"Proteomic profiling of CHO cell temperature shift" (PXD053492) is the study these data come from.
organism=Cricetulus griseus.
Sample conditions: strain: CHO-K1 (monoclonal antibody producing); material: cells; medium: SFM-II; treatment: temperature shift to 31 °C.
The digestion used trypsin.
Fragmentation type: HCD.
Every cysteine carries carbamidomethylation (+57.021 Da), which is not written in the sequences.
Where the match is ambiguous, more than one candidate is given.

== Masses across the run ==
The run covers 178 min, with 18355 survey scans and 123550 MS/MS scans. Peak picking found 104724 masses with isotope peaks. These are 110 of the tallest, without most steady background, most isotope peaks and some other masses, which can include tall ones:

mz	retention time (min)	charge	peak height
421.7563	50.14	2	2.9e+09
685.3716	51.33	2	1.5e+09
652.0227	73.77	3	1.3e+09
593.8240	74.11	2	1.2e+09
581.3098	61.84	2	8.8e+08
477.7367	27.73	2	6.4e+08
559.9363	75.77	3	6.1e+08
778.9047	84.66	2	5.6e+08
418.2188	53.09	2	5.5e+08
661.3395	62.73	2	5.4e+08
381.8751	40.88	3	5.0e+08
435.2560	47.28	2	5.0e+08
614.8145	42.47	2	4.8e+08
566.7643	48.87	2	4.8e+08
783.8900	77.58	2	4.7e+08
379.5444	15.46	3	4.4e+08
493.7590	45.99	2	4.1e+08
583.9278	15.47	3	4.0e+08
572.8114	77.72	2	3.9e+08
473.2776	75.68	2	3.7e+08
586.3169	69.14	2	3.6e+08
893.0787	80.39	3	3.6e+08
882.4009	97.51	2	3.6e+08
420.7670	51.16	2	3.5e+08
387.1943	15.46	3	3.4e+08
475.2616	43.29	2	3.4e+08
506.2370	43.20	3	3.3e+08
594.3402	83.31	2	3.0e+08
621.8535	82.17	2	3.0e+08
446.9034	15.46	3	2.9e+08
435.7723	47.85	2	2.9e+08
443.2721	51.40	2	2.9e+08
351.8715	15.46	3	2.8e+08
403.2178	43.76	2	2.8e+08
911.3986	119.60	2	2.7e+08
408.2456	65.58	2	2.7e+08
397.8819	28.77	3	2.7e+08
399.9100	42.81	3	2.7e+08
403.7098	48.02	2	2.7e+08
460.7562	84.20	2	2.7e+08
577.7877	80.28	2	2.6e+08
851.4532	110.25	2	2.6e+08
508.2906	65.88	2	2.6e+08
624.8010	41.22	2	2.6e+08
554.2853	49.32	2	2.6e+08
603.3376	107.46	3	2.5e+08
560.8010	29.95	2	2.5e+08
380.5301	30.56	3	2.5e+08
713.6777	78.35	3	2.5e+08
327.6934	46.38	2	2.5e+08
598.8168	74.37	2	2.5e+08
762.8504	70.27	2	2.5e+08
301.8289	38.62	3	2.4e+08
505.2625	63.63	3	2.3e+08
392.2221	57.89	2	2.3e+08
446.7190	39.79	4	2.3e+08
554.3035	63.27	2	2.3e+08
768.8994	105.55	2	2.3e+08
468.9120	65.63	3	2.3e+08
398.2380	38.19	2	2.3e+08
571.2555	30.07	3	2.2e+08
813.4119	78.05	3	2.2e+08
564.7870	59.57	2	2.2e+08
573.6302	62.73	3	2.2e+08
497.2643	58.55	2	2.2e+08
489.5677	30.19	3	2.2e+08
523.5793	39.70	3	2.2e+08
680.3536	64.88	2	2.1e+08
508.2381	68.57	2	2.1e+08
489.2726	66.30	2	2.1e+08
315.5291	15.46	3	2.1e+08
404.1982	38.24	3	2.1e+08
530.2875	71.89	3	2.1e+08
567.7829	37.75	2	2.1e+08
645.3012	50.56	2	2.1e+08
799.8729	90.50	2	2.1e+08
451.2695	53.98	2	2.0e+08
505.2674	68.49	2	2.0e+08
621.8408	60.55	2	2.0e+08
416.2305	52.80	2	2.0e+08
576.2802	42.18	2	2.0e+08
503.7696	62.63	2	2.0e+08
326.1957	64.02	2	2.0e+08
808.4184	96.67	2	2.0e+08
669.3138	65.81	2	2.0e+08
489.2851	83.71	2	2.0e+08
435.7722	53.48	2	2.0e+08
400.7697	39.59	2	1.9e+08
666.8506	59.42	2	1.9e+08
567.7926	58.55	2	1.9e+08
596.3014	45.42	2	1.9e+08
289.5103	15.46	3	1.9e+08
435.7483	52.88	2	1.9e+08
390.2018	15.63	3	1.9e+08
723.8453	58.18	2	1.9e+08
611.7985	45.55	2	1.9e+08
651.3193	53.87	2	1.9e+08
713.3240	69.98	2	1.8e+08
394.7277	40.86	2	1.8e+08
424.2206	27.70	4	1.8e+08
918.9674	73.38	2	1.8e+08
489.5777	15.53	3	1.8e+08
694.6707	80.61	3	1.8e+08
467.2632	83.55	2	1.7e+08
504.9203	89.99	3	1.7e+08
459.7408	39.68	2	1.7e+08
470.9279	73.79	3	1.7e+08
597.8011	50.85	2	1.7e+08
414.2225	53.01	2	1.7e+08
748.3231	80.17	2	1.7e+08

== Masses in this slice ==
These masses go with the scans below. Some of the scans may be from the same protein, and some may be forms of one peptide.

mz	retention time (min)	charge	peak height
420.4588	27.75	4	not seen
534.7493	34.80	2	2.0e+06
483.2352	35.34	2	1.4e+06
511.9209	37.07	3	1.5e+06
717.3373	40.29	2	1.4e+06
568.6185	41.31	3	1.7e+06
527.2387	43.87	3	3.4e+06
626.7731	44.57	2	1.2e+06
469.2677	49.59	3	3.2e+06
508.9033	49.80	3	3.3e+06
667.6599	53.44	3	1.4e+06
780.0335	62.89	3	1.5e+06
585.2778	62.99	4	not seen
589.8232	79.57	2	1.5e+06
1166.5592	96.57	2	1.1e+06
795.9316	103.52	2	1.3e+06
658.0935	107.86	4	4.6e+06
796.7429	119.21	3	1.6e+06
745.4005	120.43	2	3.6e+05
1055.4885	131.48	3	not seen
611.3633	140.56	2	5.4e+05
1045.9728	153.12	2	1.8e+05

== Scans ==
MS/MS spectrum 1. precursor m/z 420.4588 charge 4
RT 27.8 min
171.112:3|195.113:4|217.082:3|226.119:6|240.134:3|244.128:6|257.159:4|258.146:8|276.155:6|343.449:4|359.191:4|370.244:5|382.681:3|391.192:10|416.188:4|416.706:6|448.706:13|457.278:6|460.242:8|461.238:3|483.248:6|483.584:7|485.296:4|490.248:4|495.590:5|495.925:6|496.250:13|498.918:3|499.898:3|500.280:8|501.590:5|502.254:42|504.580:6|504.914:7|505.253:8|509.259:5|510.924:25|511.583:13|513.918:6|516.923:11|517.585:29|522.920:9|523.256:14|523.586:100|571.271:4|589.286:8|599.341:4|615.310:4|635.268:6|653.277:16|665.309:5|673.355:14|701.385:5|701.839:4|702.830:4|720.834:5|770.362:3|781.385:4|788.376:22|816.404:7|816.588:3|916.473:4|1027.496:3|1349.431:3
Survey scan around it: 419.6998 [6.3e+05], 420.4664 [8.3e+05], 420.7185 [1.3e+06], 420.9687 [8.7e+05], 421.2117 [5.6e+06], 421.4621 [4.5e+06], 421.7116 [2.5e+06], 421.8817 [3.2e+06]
Sequence: IGSAENTSTTKEPSEK [0.90]
From: E3 ubiquitin-protein ligase RBBP6 (Rbbp6, A0A9J7FVJ3)
Marked peaks:
- y2, 276.155
- y4, 460.242
- y5, 589.286
- y6^2, 359.191
- b2, 171.112
- b3, 258.146
- y5-H2O, 571.271
- y13-NH3^2, 702.830
- b3-H2O, 240.134

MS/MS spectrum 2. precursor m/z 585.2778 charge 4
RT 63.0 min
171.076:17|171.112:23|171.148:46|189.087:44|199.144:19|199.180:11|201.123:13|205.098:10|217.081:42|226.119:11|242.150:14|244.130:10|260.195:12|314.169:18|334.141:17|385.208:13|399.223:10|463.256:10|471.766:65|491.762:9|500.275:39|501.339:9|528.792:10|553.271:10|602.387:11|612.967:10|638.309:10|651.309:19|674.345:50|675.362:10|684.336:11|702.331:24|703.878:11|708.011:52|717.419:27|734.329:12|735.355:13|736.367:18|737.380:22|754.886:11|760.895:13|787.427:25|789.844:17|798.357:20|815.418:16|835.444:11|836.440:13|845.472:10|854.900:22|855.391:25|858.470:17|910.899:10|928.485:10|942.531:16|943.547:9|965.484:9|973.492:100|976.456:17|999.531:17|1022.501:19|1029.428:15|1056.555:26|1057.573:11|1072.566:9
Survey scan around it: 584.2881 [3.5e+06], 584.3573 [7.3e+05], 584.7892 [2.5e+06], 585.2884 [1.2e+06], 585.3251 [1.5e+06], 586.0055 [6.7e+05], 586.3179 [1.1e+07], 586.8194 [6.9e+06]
Sequence: SEAVDKIQSTLHCCGVTNYR [0.99]
From: Tetraspanin (Tspan6, G3H5Y9)
Marked peaks:
- y4, 553.271
- y8, 1029.428
- y12^2, 734.329
- y13^2, 798.357
- y14^2, 854.900
- y15^3, 612.967
- y16^2, 976.456
- y16^3, 651.309
- y17^3, 684.336
- y18^3, 708.011
- b2, 217.081
- b13^2, 735.355
- y13-NH3^2, 789.844
- a2, 189.087

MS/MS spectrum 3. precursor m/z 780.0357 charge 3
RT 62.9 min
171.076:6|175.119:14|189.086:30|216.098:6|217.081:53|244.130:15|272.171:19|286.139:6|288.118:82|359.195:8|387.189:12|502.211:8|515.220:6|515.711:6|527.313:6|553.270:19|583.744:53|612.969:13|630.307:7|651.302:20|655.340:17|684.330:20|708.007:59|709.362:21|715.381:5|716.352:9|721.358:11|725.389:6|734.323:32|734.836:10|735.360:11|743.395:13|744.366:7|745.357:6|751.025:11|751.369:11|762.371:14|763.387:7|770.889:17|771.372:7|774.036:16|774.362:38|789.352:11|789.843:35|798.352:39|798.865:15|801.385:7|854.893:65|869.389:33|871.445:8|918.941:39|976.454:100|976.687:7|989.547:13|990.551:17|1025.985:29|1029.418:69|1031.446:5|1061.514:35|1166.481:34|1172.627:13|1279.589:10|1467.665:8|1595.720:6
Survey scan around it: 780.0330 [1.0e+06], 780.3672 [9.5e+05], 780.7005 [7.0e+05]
Same neutral mass as scan 2, at another charge and at about the same time. The peaks in common include that scan's y4, y8, y12^2, y13^2, y14^2, y16^2, y17^3 and y18^3.
Sequence: SEAVDKIQSTLHCCGVTNYR [0.99]
From: Tetraspanin (Tspan6, G3H5Y9)
Marked peaks:
- y1, 175.119
- y4, 553.270
- y6, 709.362
- y7, 869.389
- y8, 1029.418
- y8^2, 515.220
- y9, 1166.481
- y9^2, 583.744
- y10, 1279.589
- y12, 1467.665
- y12^2, 734.323
- y13, 1595.720
- y13^2, 798.352
- y14^2, 854.893
- y15^2, 918.941
- y16^2, 976.454
- y17^2, 1025.985
- y17^3, 684.330
- y18^2, 1061.514
- y18^3, 708.007
- y19^3, 751.025
- b2, 217.081
- b3, 288.118
- b4, 387.189
- b5, 502.211
- b6, 630.307
- b7, 743.395
- b8, 871.445
- b11, 1172.627
- b12^2, 655.340
- b13^2, 735.360
- y13-H2O^2, 789.352
- y13-NH3^2, 789.843
- b7-H2O, 725.389
- a2, 189.086
- p-H2O^3, 774.036
- p-NH3^3, 774.362
- internal QS, 216.098
- internal DK, 244.130
- internal AVD, 286.139

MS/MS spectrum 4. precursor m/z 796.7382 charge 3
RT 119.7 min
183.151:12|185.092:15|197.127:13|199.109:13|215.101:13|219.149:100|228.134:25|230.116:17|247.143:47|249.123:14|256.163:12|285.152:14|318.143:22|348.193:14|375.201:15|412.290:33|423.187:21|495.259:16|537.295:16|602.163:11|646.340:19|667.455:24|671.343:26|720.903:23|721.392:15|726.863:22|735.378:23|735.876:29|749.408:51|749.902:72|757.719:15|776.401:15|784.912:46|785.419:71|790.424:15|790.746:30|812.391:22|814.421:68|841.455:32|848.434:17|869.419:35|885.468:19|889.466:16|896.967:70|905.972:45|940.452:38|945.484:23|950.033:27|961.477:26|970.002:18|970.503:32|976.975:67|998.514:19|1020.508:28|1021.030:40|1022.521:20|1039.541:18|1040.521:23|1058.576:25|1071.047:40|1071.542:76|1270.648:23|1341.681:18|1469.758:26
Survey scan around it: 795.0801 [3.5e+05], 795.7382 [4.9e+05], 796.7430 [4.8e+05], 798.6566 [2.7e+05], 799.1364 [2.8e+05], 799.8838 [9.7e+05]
Sequence: VFTTQ[Deamidated]ELVQAFTHAPAALEADK [0.70]; alternatively VFTTQELVQAFTHAPAALEADK isolated at M+1 [0.25]
Deamidation and a 13C precursor both add about 1 Da.
From: Activator of 90 kDa heat shock protein ATPase homolog 1 (Ahsa1, G3H638)
Marked peaks, taking the likeliest candidate:
- y6, 646.340
- y8, 814.421
- y9, 885.468
- y10, 1022.521
- y12, 1270.648
- y13, 1341.681
- y13^2, 671.343
- y14, 1469.758
- y14^2, 735.378
- y15^2, 784.912
- y16^2, 841.455
- y17^2, 905.972
- y18^2, 970.503
- y19^2, 1021.030
- y20^2, 1071.542
- b2, 247.143
- b3, 348.193
- y14-NH3^2, 726.863
- y15-NH3^2, 776.401
- y17-H2O^2, 896.967
- y18-H2O^2, 961.477
- a2, 219.149
- p-H2O^3, 790.746
- internal VQ, 228.134
- internal FT, 249.123
- y14^2 iso1, 735.876
- y15^2 iso1, 785.419

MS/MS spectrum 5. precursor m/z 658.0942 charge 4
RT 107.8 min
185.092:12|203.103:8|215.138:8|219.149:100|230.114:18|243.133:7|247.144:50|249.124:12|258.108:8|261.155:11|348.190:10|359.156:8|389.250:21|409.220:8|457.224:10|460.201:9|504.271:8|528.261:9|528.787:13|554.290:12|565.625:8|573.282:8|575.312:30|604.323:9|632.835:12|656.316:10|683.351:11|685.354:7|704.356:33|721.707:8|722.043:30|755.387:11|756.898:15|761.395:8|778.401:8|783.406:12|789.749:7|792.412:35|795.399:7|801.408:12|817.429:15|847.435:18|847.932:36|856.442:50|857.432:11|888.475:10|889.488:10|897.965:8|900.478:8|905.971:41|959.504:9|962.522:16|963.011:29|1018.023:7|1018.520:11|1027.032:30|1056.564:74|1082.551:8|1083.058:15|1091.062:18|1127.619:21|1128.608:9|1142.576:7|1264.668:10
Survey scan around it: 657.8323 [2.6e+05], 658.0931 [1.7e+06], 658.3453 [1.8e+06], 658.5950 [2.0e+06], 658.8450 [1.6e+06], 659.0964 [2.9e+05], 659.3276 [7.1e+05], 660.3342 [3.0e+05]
Sequence: VFTTQELVQAFTHAPAALEADKGGK [0.99]
From: Activator of 90 kDa heat shock protein ATPase homolog 1 (Ahsa1, G3H638)
Marked peaks:
- y3, 261.155
- y4, 389.250
- y5, 504.271
- y6, 575.312
- y7, 704.356
- y8, 817.429
- y8^2, 409.220
- y9, 888.475
- y10, 959.504
- y11, 1056.564
- y11^2, 528.787
- y12, 1127.619
- y13^2, 632.835
- y14^2, 683.351
- y15^2, 756.898
- y16^2, 792.412
- y17^2, 856.442
- y18^2, 905.971
- y18^3, 604.323
- y19^2, 962.522
- y20^2, 1027.032
- y21^2, 1091.062
- y22^3, 761.395
- b2, 247.144
- b3, 348.190
- b11, 1264.668
- y16-H2O^2, 783.406
- y17-H2O^2, 847.435
- y17-NH3^2, 847.932
- y20-H2O^2, 1018.023
- y20-NH3^2, 1018.520
- y21-NH3^2, 1082.551
- b7-H2O, 801.408
- b8-H2O, 900.478
- b14-H2O^2, 778.401
- b17-H2O^2, 897.965
- a2, 219.149
- internal TT-H2O, 185.092
- internal TT, 203.103
- internal EL-CO, 215.138
- internal TQ, 230.114
- internal EL, 243.133
- internal FT, 249.124
- internal QE, 258.108
- internal TQE, 359.156
- internal TTQE, 460.201
- y21-NH3^2 iso1, 1083.058

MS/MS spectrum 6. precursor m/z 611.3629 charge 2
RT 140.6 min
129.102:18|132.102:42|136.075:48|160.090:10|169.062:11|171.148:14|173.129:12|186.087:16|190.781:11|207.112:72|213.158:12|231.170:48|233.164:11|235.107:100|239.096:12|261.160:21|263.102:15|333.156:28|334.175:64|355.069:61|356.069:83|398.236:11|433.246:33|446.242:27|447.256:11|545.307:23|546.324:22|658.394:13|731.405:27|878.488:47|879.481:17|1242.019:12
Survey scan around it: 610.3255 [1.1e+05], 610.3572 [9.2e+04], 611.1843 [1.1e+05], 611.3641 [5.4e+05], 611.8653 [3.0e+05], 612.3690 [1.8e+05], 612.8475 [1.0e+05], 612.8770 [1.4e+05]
Sequence: AYVVLGQFLVL [0.99]
From: Barrier-to-autointegration factor (Banf1, G3I2F5)
Marked peaks:
- y1, 132.102
- y2, 231.170
- b2, 235.107
- b3, 334.175
- b4, 433.246
- b5, 546.324
- b7, 731.405
- b8, 878.488
- y2-H2O, 213.158
- a2, 207.112
- internal GQ, 186.087
- internal FL-CO, 233.164
- internal FL, 261.160
- internal GQF, 333.156
- internal VLGQ, 398.236
- internal LGQF, 446.242
- immonium Y, 136.075

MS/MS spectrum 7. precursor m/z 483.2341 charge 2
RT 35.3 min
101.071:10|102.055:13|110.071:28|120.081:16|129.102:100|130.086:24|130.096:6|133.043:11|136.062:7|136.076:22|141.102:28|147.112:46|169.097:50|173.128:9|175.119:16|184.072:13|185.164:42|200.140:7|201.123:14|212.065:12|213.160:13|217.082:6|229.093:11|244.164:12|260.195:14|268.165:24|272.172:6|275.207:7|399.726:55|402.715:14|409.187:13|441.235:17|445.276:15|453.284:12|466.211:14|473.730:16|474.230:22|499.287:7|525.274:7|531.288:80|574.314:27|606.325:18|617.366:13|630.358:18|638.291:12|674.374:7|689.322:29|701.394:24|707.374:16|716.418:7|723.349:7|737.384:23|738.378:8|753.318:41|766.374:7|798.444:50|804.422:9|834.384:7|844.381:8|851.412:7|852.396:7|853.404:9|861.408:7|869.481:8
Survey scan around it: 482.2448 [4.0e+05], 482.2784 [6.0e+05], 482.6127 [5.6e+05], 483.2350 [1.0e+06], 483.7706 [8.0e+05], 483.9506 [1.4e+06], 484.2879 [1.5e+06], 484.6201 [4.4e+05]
Sequence: NNYENALK [0.99]
From: Tetraspanin (Tspan6, G3H5Y9)
Marked peaks:
- y1, 147.112
- y2, 260.195
- y4, 445.276
- y5, 574.314
- y6, 737.384
- y7, 851.412
- b2, 229.093
- y1-H2O, 129.102
- y1-NH3, 130.086
- y7-NH3, 834.384
- b2-NH3, 212.065
- p-H2O^2, 474.230
- immonium E, 102.055
- immonium Y, 136.076

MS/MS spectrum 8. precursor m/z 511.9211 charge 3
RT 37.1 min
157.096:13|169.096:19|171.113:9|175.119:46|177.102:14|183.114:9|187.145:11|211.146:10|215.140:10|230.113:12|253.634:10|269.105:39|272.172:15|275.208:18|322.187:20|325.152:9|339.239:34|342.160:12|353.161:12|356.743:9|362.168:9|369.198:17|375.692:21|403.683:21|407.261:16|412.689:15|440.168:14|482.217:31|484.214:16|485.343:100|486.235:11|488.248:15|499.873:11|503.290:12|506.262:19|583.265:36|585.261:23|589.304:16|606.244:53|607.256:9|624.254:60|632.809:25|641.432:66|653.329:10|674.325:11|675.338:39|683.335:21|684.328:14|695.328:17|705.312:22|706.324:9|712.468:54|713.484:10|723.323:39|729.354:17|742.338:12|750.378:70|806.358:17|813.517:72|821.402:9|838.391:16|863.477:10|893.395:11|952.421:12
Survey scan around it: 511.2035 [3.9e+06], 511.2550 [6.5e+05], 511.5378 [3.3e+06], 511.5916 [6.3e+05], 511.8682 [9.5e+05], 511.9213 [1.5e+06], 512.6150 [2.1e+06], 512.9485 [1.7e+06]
Sequence: APTSGGAELPFHGHR [0.99]
From: Haloacid dehalogenase-like hydrolase domain-containing 5 isoform X3 (Hdhd5, A0A9J7GFF1)
Marked peaks:
- y1, 175.119
- y3, 369.198
- y4, 506.262
- y4^2, 253.634
- y5, 653.329
- y6, 750.378
- y6^2, 375.692
- y7, 863.477
- y11^2, 589.304
- y12^2, 632.809
- y13^2, 683.335
- b2, 169.096
- y8-NH3^2, 488.248
- y13-H2O^2, 674.325
Likely interfering peptide: MHGGGPSVTAGVPLKK, 3+, precursor 512.61. Ions: b2 269.105, y2 275.208, b5 440.168, y4 485.343, b7 624.254, y6 641.432, y7 712.468, b8 723.323, y8 813.517

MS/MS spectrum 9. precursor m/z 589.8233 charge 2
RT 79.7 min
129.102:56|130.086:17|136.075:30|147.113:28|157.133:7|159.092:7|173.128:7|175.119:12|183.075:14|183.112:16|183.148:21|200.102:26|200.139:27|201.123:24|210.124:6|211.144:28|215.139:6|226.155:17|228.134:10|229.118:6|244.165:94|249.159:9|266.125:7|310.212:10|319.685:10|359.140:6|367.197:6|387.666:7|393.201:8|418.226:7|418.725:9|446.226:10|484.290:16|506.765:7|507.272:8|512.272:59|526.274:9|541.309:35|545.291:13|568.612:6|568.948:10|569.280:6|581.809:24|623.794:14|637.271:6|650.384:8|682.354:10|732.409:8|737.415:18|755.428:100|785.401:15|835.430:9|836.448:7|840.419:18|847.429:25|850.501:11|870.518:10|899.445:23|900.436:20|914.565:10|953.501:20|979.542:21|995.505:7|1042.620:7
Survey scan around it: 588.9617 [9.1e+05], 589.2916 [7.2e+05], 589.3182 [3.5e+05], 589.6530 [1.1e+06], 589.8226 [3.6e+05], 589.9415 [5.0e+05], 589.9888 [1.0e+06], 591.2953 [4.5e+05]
Sequence: AQELSGLLGYK [0.99]
From: Haloacid dehalogenase-like hydrolase domain-containing 5 isoform X3 (Hdhd5, A0A9J7GFF1)
Marked peaks:
- y1, 147.113
- y3, 367.197
- y6, 650.384
- y7, 737.415
- y8, 850.501
- y9, 979.542
- b2, 200.102
- y1-H2O, 129.102
- y1-NH3, 130.086
- b2-NH3, 183.075
- immonium Y, 136.075

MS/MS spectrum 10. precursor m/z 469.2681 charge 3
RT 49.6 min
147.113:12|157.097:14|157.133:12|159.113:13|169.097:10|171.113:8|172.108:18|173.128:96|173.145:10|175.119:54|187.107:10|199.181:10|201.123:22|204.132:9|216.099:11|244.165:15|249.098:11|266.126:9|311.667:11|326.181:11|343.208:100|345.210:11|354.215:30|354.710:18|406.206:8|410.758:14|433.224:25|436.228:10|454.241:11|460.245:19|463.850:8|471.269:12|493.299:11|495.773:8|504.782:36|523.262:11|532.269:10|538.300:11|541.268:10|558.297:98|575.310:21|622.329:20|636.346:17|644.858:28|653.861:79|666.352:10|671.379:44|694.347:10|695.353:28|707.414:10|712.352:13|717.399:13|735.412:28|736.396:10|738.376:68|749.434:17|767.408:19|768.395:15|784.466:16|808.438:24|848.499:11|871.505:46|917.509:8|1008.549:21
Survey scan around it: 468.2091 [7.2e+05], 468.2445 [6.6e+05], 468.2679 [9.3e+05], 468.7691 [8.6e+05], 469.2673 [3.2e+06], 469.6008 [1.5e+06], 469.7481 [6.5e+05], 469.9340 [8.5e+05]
Sequence: VGIQHSLLSQPAR [0.99]
From: Polymerase delta-interacting protein 3 (Poldip3, A0A8C2LGW2)
Marked peaks:
- y1, 175.119
- y3, 343.208
- y3^2, 172.108
- y4, 471.269
- y5, 558.297
- y6, 671.379
- y7, 784.466
- y8, 871.505
- y9, 1008.549
- y9^2, 504.782
- y12^2, 653.861
- b2, 157.097
- b6, 622.329
- b6^2, 311.667
- b7, 735.412
- b8, 848.499
- y3-NH3, 326.181
- y4-NH3, 454.241
- y5-NH3, 541.268
- y9-H2O^2, 495.773
- y12-H2O^2, 644.858
- b7-H2O, 717.399
- b9-H2O, 917.509
- a7, 707.414
- internal PA, 169.097
- internal GI, 171.113
- internal SL-CO, 173.128
- internal SL, 201.123
- internal SQ, 216.099
- internal QH, 266.126
- internal GIQH, 436.228

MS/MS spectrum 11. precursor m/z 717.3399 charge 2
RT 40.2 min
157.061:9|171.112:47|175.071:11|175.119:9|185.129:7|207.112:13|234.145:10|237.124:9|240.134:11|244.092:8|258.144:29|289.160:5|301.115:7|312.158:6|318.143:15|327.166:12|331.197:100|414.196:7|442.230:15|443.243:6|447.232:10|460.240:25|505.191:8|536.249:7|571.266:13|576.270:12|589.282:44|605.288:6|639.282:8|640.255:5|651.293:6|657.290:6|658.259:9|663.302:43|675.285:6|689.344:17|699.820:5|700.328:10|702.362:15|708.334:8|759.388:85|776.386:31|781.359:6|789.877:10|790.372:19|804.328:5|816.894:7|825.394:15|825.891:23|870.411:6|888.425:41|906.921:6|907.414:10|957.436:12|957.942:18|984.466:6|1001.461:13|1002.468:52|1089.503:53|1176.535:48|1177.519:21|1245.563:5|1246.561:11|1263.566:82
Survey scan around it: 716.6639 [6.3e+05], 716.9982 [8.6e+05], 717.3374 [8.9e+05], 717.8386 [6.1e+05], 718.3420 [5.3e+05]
Sequence: GISSSNEGIEEPSK [0.99]
From: CDKN2A-interacting protein isoform X3 (Cdkn2aip, A0A9J7EYW8)
Marked peaks:
- y2, 234.145
- y3, 331.197
- y4, 460.240
- y5, 589.282
- y6, 702.362
- y7, 759.388
- y8, 888.425
- y9, 1002.468
- y10, 1089.503
- y11, 1176.535
- y12, 1263.566
- b2, 171.112
- b3, 258.144
- b7, 675.285
- y4-H2O, 442.230
- y5-H2O, 571.266
- y8-H2O, 870.411
- y9-H2O, 984.466
- y10-H2O^2, 536.249
- y12-H2O, 1245.563
- b3-H2O, 240.134
- b4-H2O, 327.166
- b5-H2O, 414.196
- b7-H2O, 657.290
- b7-NH3, 658.259
- p-H2O^2, 708.334
- internal SS-H2O, 157.061
- internal SS, 175.071
- internal NE, 244.092
- internal NEG, 301.115
Likely interfering peptide: FSTYASDKDDNKLSEASGGR, 3+, precursor 716.66. Ions: y1 175.119, y3 289.160, y5 447.232, y6 576.270, y7 663.302, y8 776.386

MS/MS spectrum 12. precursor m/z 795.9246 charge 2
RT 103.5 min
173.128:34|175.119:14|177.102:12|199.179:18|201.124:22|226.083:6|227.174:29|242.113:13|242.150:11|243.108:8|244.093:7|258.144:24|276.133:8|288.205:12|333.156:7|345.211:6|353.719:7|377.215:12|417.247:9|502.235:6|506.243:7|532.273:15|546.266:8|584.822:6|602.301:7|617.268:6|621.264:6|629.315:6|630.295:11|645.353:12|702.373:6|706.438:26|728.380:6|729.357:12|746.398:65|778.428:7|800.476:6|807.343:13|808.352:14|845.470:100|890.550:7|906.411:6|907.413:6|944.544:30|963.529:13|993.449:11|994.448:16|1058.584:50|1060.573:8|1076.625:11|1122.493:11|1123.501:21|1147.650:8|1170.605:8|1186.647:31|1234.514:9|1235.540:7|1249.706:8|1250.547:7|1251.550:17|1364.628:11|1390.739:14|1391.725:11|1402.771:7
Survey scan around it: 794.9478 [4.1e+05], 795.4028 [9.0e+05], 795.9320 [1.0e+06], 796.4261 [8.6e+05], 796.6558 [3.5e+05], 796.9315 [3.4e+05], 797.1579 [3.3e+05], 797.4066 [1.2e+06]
Sequence: SLGFQNVVTIDELR [0.99]
From: Haloacid dehalogenase-like hydrolase domain-containing 5 isoform X3 (Hdhd5, A0A9J7GFF1)
Marked peaks:
- y1, 175.119
- y2, 288.205
- y3, 417.247
- y4, 532.273
- y5, 645.353
- y6, 746.398
- y7, 845.470
- y8, 944.544
- y9, 1058.584
- y10, 1186.647
- y12, 1390.739
- b2, 201.124
- b3, 258.144
- y10-H2O^2, 584.822
- b6-H2O, 629.315
- b6-NH3, 630.295
- b7-H2O, 728.380
- b7-NH3, 729.357
- a2, 173.128
- internal QN, 243.108
- internal FQ, 276.133
- internal GFQ, 333.156
Likely interfering peptide: LLIQESVWDEAMR, 2+, precursor 795.40. Ions: b2 227.174, y4 506.243, y5 621.264, y6 807.343, y7 906.411, y8 993.449, y9 1122.493, y10 1250.547

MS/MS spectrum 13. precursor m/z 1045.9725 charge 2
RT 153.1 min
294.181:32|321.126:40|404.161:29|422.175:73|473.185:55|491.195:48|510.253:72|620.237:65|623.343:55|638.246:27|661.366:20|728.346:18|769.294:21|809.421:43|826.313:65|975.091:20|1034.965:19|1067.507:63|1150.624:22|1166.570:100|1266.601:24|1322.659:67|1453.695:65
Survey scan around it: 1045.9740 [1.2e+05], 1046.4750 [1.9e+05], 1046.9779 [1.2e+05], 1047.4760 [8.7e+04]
Sequence: [Acetyl]-MFTSEMGVVEEWLSEFK [0.99]
From: Hyccin PI4KA lipid kinase complex subunit 1 (Hycc1, A0A8C2M6P7)
Marked peaks:
- y2, 294.181
- y4, 510.253
- y5, 623.343
- y6, 809.421
- y8, 1067.507
- y9, 1166.570
- y11, 1322.659
- y12, 1453.695
- b2, 321.126
- b3, 422.175
- b5, 638.246
- b6, 769.294
- b7, 826.313
- b3-H2O, 404.161
- b4-H2O, 491.195
- b5-H2O, 620.237

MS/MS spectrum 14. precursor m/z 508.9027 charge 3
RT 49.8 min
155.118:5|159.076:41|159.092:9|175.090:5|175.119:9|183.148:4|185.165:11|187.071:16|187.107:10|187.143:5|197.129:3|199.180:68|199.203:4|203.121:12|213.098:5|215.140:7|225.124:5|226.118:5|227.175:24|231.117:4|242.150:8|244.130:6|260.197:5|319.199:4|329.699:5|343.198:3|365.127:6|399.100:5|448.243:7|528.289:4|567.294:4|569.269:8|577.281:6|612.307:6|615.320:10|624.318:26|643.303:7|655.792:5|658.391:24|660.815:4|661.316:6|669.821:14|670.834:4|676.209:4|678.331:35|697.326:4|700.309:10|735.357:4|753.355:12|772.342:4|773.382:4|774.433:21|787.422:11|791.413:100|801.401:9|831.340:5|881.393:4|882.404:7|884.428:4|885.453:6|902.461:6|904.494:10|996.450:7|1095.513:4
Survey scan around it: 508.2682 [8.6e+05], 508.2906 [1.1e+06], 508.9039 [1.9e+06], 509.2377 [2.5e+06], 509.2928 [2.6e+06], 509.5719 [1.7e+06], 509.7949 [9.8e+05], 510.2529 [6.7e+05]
Sequence: DADKVNEEGCFIK [0.99]
From: Tetraspanin (Tspan6, G3H5Y9)
Marked peaks:
- y2, 260.197
- y4, 567.294
- y5, 624.318
- y6, 753.355
- y7, 882.404
- y8, 996.450
- y9, 1095.513
- y10^2, 612.307
- y11^2, 669.821
- b2, 187.071
- b6, 643.303
- b7, 772.342
- y11-H2O^2, 660.815
- a2, 159.076
- internal DKV, 343.198
- internal GCF, 365.127
- y11-H2O^2 iso1, 661.316
Likely interfering peptide: LIITEETAK, 2+, precursor 509.29. Ions: b2 227.175, y3 319.199, y4 448.243, y5 577.281, y6 678.331, y7 791.413, y8 904.494

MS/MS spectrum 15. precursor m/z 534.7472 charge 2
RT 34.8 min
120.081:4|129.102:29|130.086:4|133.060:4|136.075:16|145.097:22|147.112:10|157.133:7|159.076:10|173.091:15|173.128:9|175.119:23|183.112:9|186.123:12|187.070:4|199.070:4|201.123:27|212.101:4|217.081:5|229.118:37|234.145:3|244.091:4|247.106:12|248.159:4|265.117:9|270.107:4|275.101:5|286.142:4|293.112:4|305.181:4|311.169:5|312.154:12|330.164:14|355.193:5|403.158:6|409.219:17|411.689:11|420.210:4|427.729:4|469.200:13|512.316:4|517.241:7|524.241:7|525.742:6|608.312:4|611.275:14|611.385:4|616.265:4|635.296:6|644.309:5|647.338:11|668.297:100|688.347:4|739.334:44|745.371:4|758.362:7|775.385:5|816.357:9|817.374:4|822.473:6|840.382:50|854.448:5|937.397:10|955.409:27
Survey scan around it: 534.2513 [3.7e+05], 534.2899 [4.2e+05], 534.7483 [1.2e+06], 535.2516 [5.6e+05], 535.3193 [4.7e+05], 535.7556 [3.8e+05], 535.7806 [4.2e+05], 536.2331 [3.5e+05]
Sequence: LDTAGSDAYR [0.99]
From: Prostaglandin F2 receptor negative regulator (Ptgfrn, A0A9J7J584)
Marked peaks:
- y1, 175.119
- y3, 409.219
- y4, 524.241
- y5, 611.275
- y6, 668.297
- y7, 739.334
- y8, 840.382
- y9, 955.409
- b2, 229.118
- b3, 330.164
- y8-H2O^2, 411.689
- y9-H2O, 937.397
- y9-H2O^2, 469.200
- b3-H2O, 312.154
- a2, 201.123
- p-H2O^2, 525.742
- internal TA-CO, 145.097
- internal DA-CO, 159.076
- internal TA, 173.091
- internal DA, 187.070
- internal DT-H2O, 199.070
- internal DT, 217.081
- immonium Y, 136.075

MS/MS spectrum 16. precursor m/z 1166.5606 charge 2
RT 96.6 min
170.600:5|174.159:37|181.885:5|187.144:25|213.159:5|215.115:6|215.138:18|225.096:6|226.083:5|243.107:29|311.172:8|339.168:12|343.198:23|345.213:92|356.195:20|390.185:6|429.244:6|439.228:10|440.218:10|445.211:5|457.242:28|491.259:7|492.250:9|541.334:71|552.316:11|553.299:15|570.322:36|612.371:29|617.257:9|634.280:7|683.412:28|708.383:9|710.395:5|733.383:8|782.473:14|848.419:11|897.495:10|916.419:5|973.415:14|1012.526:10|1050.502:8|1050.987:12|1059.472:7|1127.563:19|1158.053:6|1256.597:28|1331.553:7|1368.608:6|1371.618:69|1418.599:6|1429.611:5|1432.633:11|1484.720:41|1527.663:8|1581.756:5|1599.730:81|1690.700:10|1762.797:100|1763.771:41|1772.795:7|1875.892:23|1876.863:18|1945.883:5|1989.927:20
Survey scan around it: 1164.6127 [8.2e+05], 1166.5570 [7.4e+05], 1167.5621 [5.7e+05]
Sequence: TIQNLYDLDEDDDVAAPVPTK [0.99]
From: a variant or close relative of Polymerase delta-interacting protein 3 (Poldip3, A0A8C2LGW2)
Marked peaks:
- y3, 345.213
- y5, 541.334
- y6, 612.371
- y7, 683.412
- y8, 782.473
- y9, 897.495
- y10, 1012.526
- y11, 1127.563
- y12, 1256.597
- y13, 1371.618
- y14, 1484.720
- y15, 1599.730
- y16, 1762.797
- y17, 1875.892
- y18, 1989.927
- b2, 215.138
- b3, 343.198
- b4, 457.242
- b5, 570.322
- b6, 733.383
- b7, 848.419
- y15-H2O, 1581.756
- y19-H2O^2, 1050.502
- y19-NH3^2, 1050.987
- b4-H2O, 439.228
- b4-NH3, 440.218
- b5-H2O, 552.316
- b5-NH3, 553.299
- b12-NH3, 1418.599
- a2, 187.144
- a4, 429.244
- p-NH3^2, 1158.053
- internal QN-CO, 215.115
- internal QN, 243.107
- internal IQN, 356.195

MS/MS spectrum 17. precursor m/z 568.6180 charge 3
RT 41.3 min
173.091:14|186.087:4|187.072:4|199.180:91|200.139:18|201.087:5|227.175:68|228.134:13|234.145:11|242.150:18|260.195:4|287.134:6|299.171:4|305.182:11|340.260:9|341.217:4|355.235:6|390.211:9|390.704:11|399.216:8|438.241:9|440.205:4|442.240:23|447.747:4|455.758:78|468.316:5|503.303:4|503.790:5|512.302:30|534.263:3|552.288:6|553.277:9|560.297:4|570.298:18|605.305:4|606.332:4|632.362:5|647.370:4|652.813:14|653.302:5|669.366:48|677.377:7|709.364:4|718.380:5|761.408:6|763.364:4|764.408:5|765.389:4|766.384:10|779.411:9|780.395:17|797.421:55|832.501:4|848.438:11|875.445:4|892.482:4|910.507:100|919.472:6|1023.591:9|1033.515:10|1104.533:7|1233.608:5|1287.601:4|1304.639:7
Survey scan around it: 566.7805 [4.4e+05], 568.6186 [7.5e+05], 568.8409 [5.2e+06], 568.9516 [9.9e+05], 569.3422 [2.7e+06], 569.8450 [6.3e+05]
Sequence: TANLAEANASEEDKIK [0.90]
From: E3 ubiquitin-protein ligase RBBP6 (Rbbp6, A0A9J7FVJ3)
Marked peaks:
- y2, 260.195
- y5, 632.362
- y6, 761.408
- y7, 848.438
- y8, 919.472
- y9, 1033.515
- y10, 1104.533
- y11, 1233.608
- y12, 1304.639
- y12^2, 652.813
- y13^2, 709.364
- y14^2, 766.384
- b2, 173.091
- b3, 287.134
- y12-NH3, 1287.601

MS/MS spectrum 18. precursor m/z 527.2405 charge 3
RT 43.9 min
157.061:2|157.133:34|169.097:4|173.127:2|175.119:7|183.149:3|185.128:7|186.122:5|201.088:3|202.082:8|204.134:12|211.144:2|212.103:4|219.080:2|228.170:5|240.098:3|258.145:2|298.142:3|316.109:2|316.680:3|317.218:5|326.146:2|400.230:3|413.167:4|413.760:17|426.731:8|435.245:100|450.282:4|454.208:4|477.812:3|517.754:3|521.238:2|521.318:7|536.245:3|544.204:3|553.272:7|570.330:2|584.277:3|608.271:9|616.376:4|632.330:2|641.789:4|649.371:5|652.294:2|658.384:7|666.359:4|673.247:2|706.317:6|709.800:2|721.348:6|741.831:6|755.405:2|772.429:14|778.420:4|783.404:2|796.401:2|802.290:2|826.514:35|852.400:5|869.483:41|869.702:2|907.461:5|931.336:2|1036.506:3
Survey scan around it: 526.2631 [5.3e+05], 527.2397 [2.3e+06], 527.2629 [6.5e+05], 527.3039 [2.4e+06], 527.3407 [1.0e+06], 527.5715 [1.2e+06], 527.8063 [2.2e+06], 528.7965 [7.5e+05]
Sequence: no confident match

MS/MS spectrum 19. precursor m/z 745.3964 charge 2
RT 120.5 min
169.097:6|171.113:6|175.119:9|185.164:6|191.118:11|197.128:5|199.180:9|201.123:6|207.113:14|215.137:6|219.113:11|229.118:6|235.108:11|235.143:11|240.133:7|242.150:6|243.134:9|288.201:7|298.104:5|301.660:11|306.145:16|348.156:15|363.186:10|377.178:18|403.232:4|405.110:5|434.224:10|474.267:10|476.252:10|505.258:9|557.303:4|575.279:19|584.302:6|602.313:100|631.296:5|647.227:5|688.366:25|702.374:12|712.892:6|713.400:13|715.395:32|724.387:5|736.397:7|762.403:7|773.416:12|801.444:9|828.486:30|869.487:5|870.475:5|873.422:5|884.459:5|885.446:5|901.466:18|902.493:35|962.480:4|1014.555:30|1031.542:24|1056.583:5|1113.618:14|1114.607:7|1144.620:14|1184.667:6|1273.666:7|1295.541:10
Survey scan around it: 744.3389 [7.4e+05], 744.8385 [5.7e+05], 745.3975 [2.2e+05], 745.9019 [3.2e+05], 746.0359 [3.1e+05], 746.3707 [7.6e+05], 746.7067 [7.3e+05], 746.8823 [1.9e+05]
Sequence: SFAAVIQALDGEIR [0.90]
From: Squalene synthase (Fdft1, G3H0L7)
Marked peaks:
- y1, 175.119
- y2, 288.201
- y4, 474.267
- y6, 702.374
- y7, 773.416
- y8, 901.466
- y9, 1014.555
- y10, 1113.618
- y11, 1184.667
- b2, 235.108
- b3, 306.145
- b4, 377.178
- b5, 476.252
- y8-NH3, 884.459
- a2, 207.113
- p-H2O^2, 736.397
- internal AAV, 242.150
Likely interfering peptide: FAELETILGDIDR, 2+, precursor 746.38. Ions: b2 219.113, b3 348.156, y3 403.232, y5 575.279, y6 688.366, y7 801.444, y8 902.493, y9 1031.542, y10 1144.620, y11 1273.666

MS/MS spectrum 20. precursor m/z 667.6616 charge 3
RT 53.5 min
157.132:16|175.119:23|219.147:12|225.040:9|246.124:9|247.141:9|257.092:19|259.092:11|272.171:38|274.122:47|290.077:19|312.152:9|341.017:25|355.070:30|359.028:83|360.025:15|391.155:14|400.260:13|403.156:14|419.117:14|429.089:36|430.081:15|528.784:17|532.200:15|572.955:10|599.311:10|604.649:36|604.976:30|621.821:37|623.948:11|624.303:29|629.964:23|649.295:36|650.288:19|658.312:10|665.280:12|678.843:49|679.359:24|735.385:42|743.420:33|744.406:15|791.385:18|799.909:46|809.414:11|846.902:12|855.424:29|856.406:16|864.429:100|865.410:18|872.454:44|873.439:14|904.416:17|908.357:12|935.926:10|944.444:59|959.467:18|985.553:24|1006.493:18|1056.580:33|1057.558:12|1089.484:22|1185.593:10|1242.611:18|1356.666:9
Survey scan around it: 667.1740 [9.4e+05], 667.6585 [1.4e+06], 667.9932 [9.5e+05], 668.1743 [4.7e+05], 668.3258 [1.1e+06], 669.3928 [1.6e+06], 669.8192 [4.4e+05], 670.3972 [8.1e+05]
Sequence: LCEELNGEALESQQKPR [0.99]
From: Exonuclease 3'-5' domain-containing protein 2 (A0A8C2MUH5)
Marked peaks:
- y1, 175.119
- y2, 272.171
- y3, 400.260
- y6, 743.420
- y7, 872.454
- y8, 985.553
- y9, 1056.580
- y9^2, 528.784
- y11^2, 621.821
- y12, 1356.666
- y12^2, 678.843
- y13^2, 735.385
- y14^2, 799.909
- y15^2, 864.429
- y16^2, 944.444
- y16^3, 629.964
- b2, 274.122
- b4, 532.200
- b15^2, 865.410
- y7-NH3, 855.424
- y14-NH3^2, 791.385
- y16-NH3^2, 935.926
- b15-H2O^2, 856.406
- a2, 246.124
- internal EE, 259.092

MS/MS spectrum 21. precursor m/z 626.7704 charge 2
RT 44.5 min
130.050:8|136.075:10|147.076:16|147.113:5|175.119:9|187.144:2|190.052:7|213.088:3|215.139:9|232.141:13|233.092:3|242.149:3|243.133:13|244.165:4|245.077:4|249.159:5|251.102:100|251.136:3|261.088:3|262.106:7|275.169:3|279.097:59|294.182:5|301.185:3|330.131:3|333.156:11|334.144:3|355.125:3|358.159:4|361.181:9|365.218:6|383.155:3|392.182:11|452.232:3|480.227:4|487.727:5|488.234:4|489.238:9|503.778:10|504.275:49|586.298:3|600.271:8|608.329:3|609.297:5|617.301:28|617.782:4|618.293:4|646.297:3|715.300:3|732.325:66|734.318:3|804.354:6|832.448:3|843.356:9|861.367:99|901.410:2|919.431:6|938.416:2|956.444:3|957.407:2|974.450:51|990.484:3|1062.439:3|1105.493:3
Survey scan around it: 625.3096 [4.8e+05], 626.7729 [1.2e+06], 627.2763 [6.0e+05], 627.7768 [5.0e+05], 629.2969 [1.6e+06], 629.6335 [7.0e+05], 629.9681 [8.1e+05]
Sequence: DYLEDQQEGR [0.99]
From: Squalene synthase (Fdft1, G3H0L7)
Marked peaks:
- y1, 175.119
- y2, 232.141
- y3, 361.181
- y4, 489.238
- y5, 617.301
- y6, 732.325
- y7, 861.367
- y8, 974.450
- y8^2, 487.727
- b2, 279.097
- b3, 392.182
- y5-NH3, 600.271
- y6-NH3, 715.300
- y6-NH3^2, 358.159
- y7-H2O, 843.356
- y8-H2O, 956.444
- b2-H2O, 261.088
- a2, 251.102
- p-H2O^2, 617.782
- internal LE-CO, 215.139
- internal LE, 243.133
- internal ED, 245.077
- immonium Y, 136.075

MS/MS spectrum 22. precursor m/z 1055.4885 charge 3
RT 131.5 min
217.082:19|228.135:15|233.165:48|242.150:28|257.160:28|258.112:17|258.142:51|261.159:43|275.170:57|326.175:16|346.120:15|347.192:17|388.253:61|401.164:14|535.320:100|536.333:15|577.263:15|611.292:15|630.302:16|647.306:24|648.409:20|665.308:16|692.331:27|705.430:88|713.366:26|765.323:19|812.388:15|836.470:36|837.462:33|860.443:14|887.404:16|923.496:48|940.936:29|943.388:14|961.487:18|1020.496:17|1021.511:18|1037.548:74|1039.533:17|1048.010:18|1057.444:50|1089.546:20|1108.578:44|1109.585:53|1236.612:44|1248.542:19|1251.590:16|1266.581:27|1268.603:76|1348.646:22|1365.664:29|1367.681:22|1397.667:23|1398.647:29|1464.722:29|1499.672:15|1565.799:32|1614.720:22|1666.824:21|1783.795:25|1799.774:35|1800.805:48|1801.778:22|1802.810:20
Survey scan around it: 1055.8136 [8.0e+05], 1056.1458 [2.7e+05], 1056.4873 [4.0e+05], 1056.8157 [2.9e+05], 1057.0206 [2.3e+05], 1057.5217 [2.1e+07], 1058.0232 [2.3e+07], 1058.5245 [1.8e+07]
Sequence: LFSTSEFEDPLVGEDTECANSMGLFLQK [0.99]
From: Squalene synthase (Fdft1, G3H0L7)
Marked peaks:
- y2, 275.170
- y3, 388.253
- y4, 535.320
- y5, 648.409
- y6, 705.430
- y7, 836.470
- y8, 923.496
- y9, 1037.548
- y10, 1108.578
- y11, 1268.603
- y12, 1397.667
- y16, 1799.774
- b2, 261.159
- b6, 665.308
- b7, 812.388
- b11, 1266.581
- b12, 1365.664
- y2-H2O, 257.160
- y2-NH3, 258.142
- y11-NH3, 1251.590
- y17-H2O^2, 940.936
- b6-H2O, 647.306
- a2, 233.165
- internal SE, 217.082
- internal LQ, 242.150
- internal VGED, 401.164
- y10 iso1, 1109.585

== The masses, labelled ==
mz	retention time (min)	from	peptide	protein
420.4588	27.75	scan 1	IGSAENTSTTKEPSEK	Rbbp6
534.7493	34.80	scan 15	LDTAGSDAYR	Ptgfrn
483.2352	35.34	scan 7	NNYENALK	Tspan6
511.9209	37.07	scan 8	APTSGGAELPFHGHR	Hdhd5
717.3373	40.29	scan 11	GISSSNEGIEEPSK	Cdkn2aip
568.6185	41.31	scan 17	TANLAEANASEEDKIK	Rbbp6
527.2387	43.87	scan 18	no label	-
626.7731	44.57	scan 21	DYLEDQQEGR	Fdft1
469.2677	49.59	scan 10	VGIQHSLLSQPAR	Poldip3
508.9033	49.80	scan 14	DADKVNEEGCFIK	Tspan6
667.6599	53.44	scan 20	LCEELNGEALESQQKPR	Exonuclease 3'-5' domain-containing protein 2 (A0A8C2MUH5)
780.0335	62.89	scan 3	SEAVDKIQSTLHCCGVTNYR	Tspan6
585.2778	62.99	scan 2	SEAVDKIQSTLHCCGVTNYR	Tspan6
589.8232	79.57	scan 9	AQELSGLLGYK	Hdhd5
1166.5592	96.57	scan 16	TIQNLYDLDEDDDVAAPVPTK	a variant or close relative of Poldip3
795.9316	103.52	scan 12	SLGFQNVVTIDELR	Hdhd5
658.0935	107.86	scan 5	VFTTQELVQAFTHAPAALEADKGGK	Ahsa1
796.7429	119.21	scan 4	VFTTQ[Deamidated]ELVQAFTHAPAALEADK (uncertain)	Ahsa1
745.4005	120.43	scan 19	SFAAVIQALDGEIR	Fdft1
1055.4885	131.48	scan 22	LFSTSEFEDPLVGEDTECANSMGLFLQK	Fdft1
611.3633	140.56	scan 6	AYVVLGQFLVL	Banf1
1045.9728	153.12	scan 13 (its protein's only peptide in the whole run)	[Acetyl]-MFTSEMGVVEEWLSEFK	Hycc1 (rests on one peptide)

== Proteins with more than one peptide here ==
- Scans 1 and 17: 2 peptides of E3 ubiquitin-protein ligase RBBP6 (Rbbp6, A0A9J7FVJ3). These scans cover residues 117-132 and 1219-1234 of its 1790 residues.
- Scans 2, 3, 7 and 14: 3 peptides of Tetraspanin (Tspan6, G3H5Y9). These scans cover residues 124-131, 141-160 and 188-200 of its 245 residues.
- Scans 4 and 5: 2 peptides of Activator of 90 kDa heat shock protein ATPase homolog 1 (Ahsa1, G3H638). These scans cover residues 225-249 of its 338 residues.
- Scans 8, 9 and 12: 3 peptides of Haloacid dehalogenase-like hydrolase domain-containing 5 isoform X3 (Hdhd5, A0A9J7GFF1). These scans cover residues 100-110, 148-161 and 399-413 of its 445 residues.
- Scans 10 and 16: 2 peptides of Polymerase delta-interacting protein 3 (Poldip3, A0A8C2LGW2) or of its close relatives.
- Scans 19, 21 and 22: 3 peptides of Squalene synthase (Fdft1, G3H0L7). These scans cover residues 53-66, 186-213 and 219-228 of its 417 residues.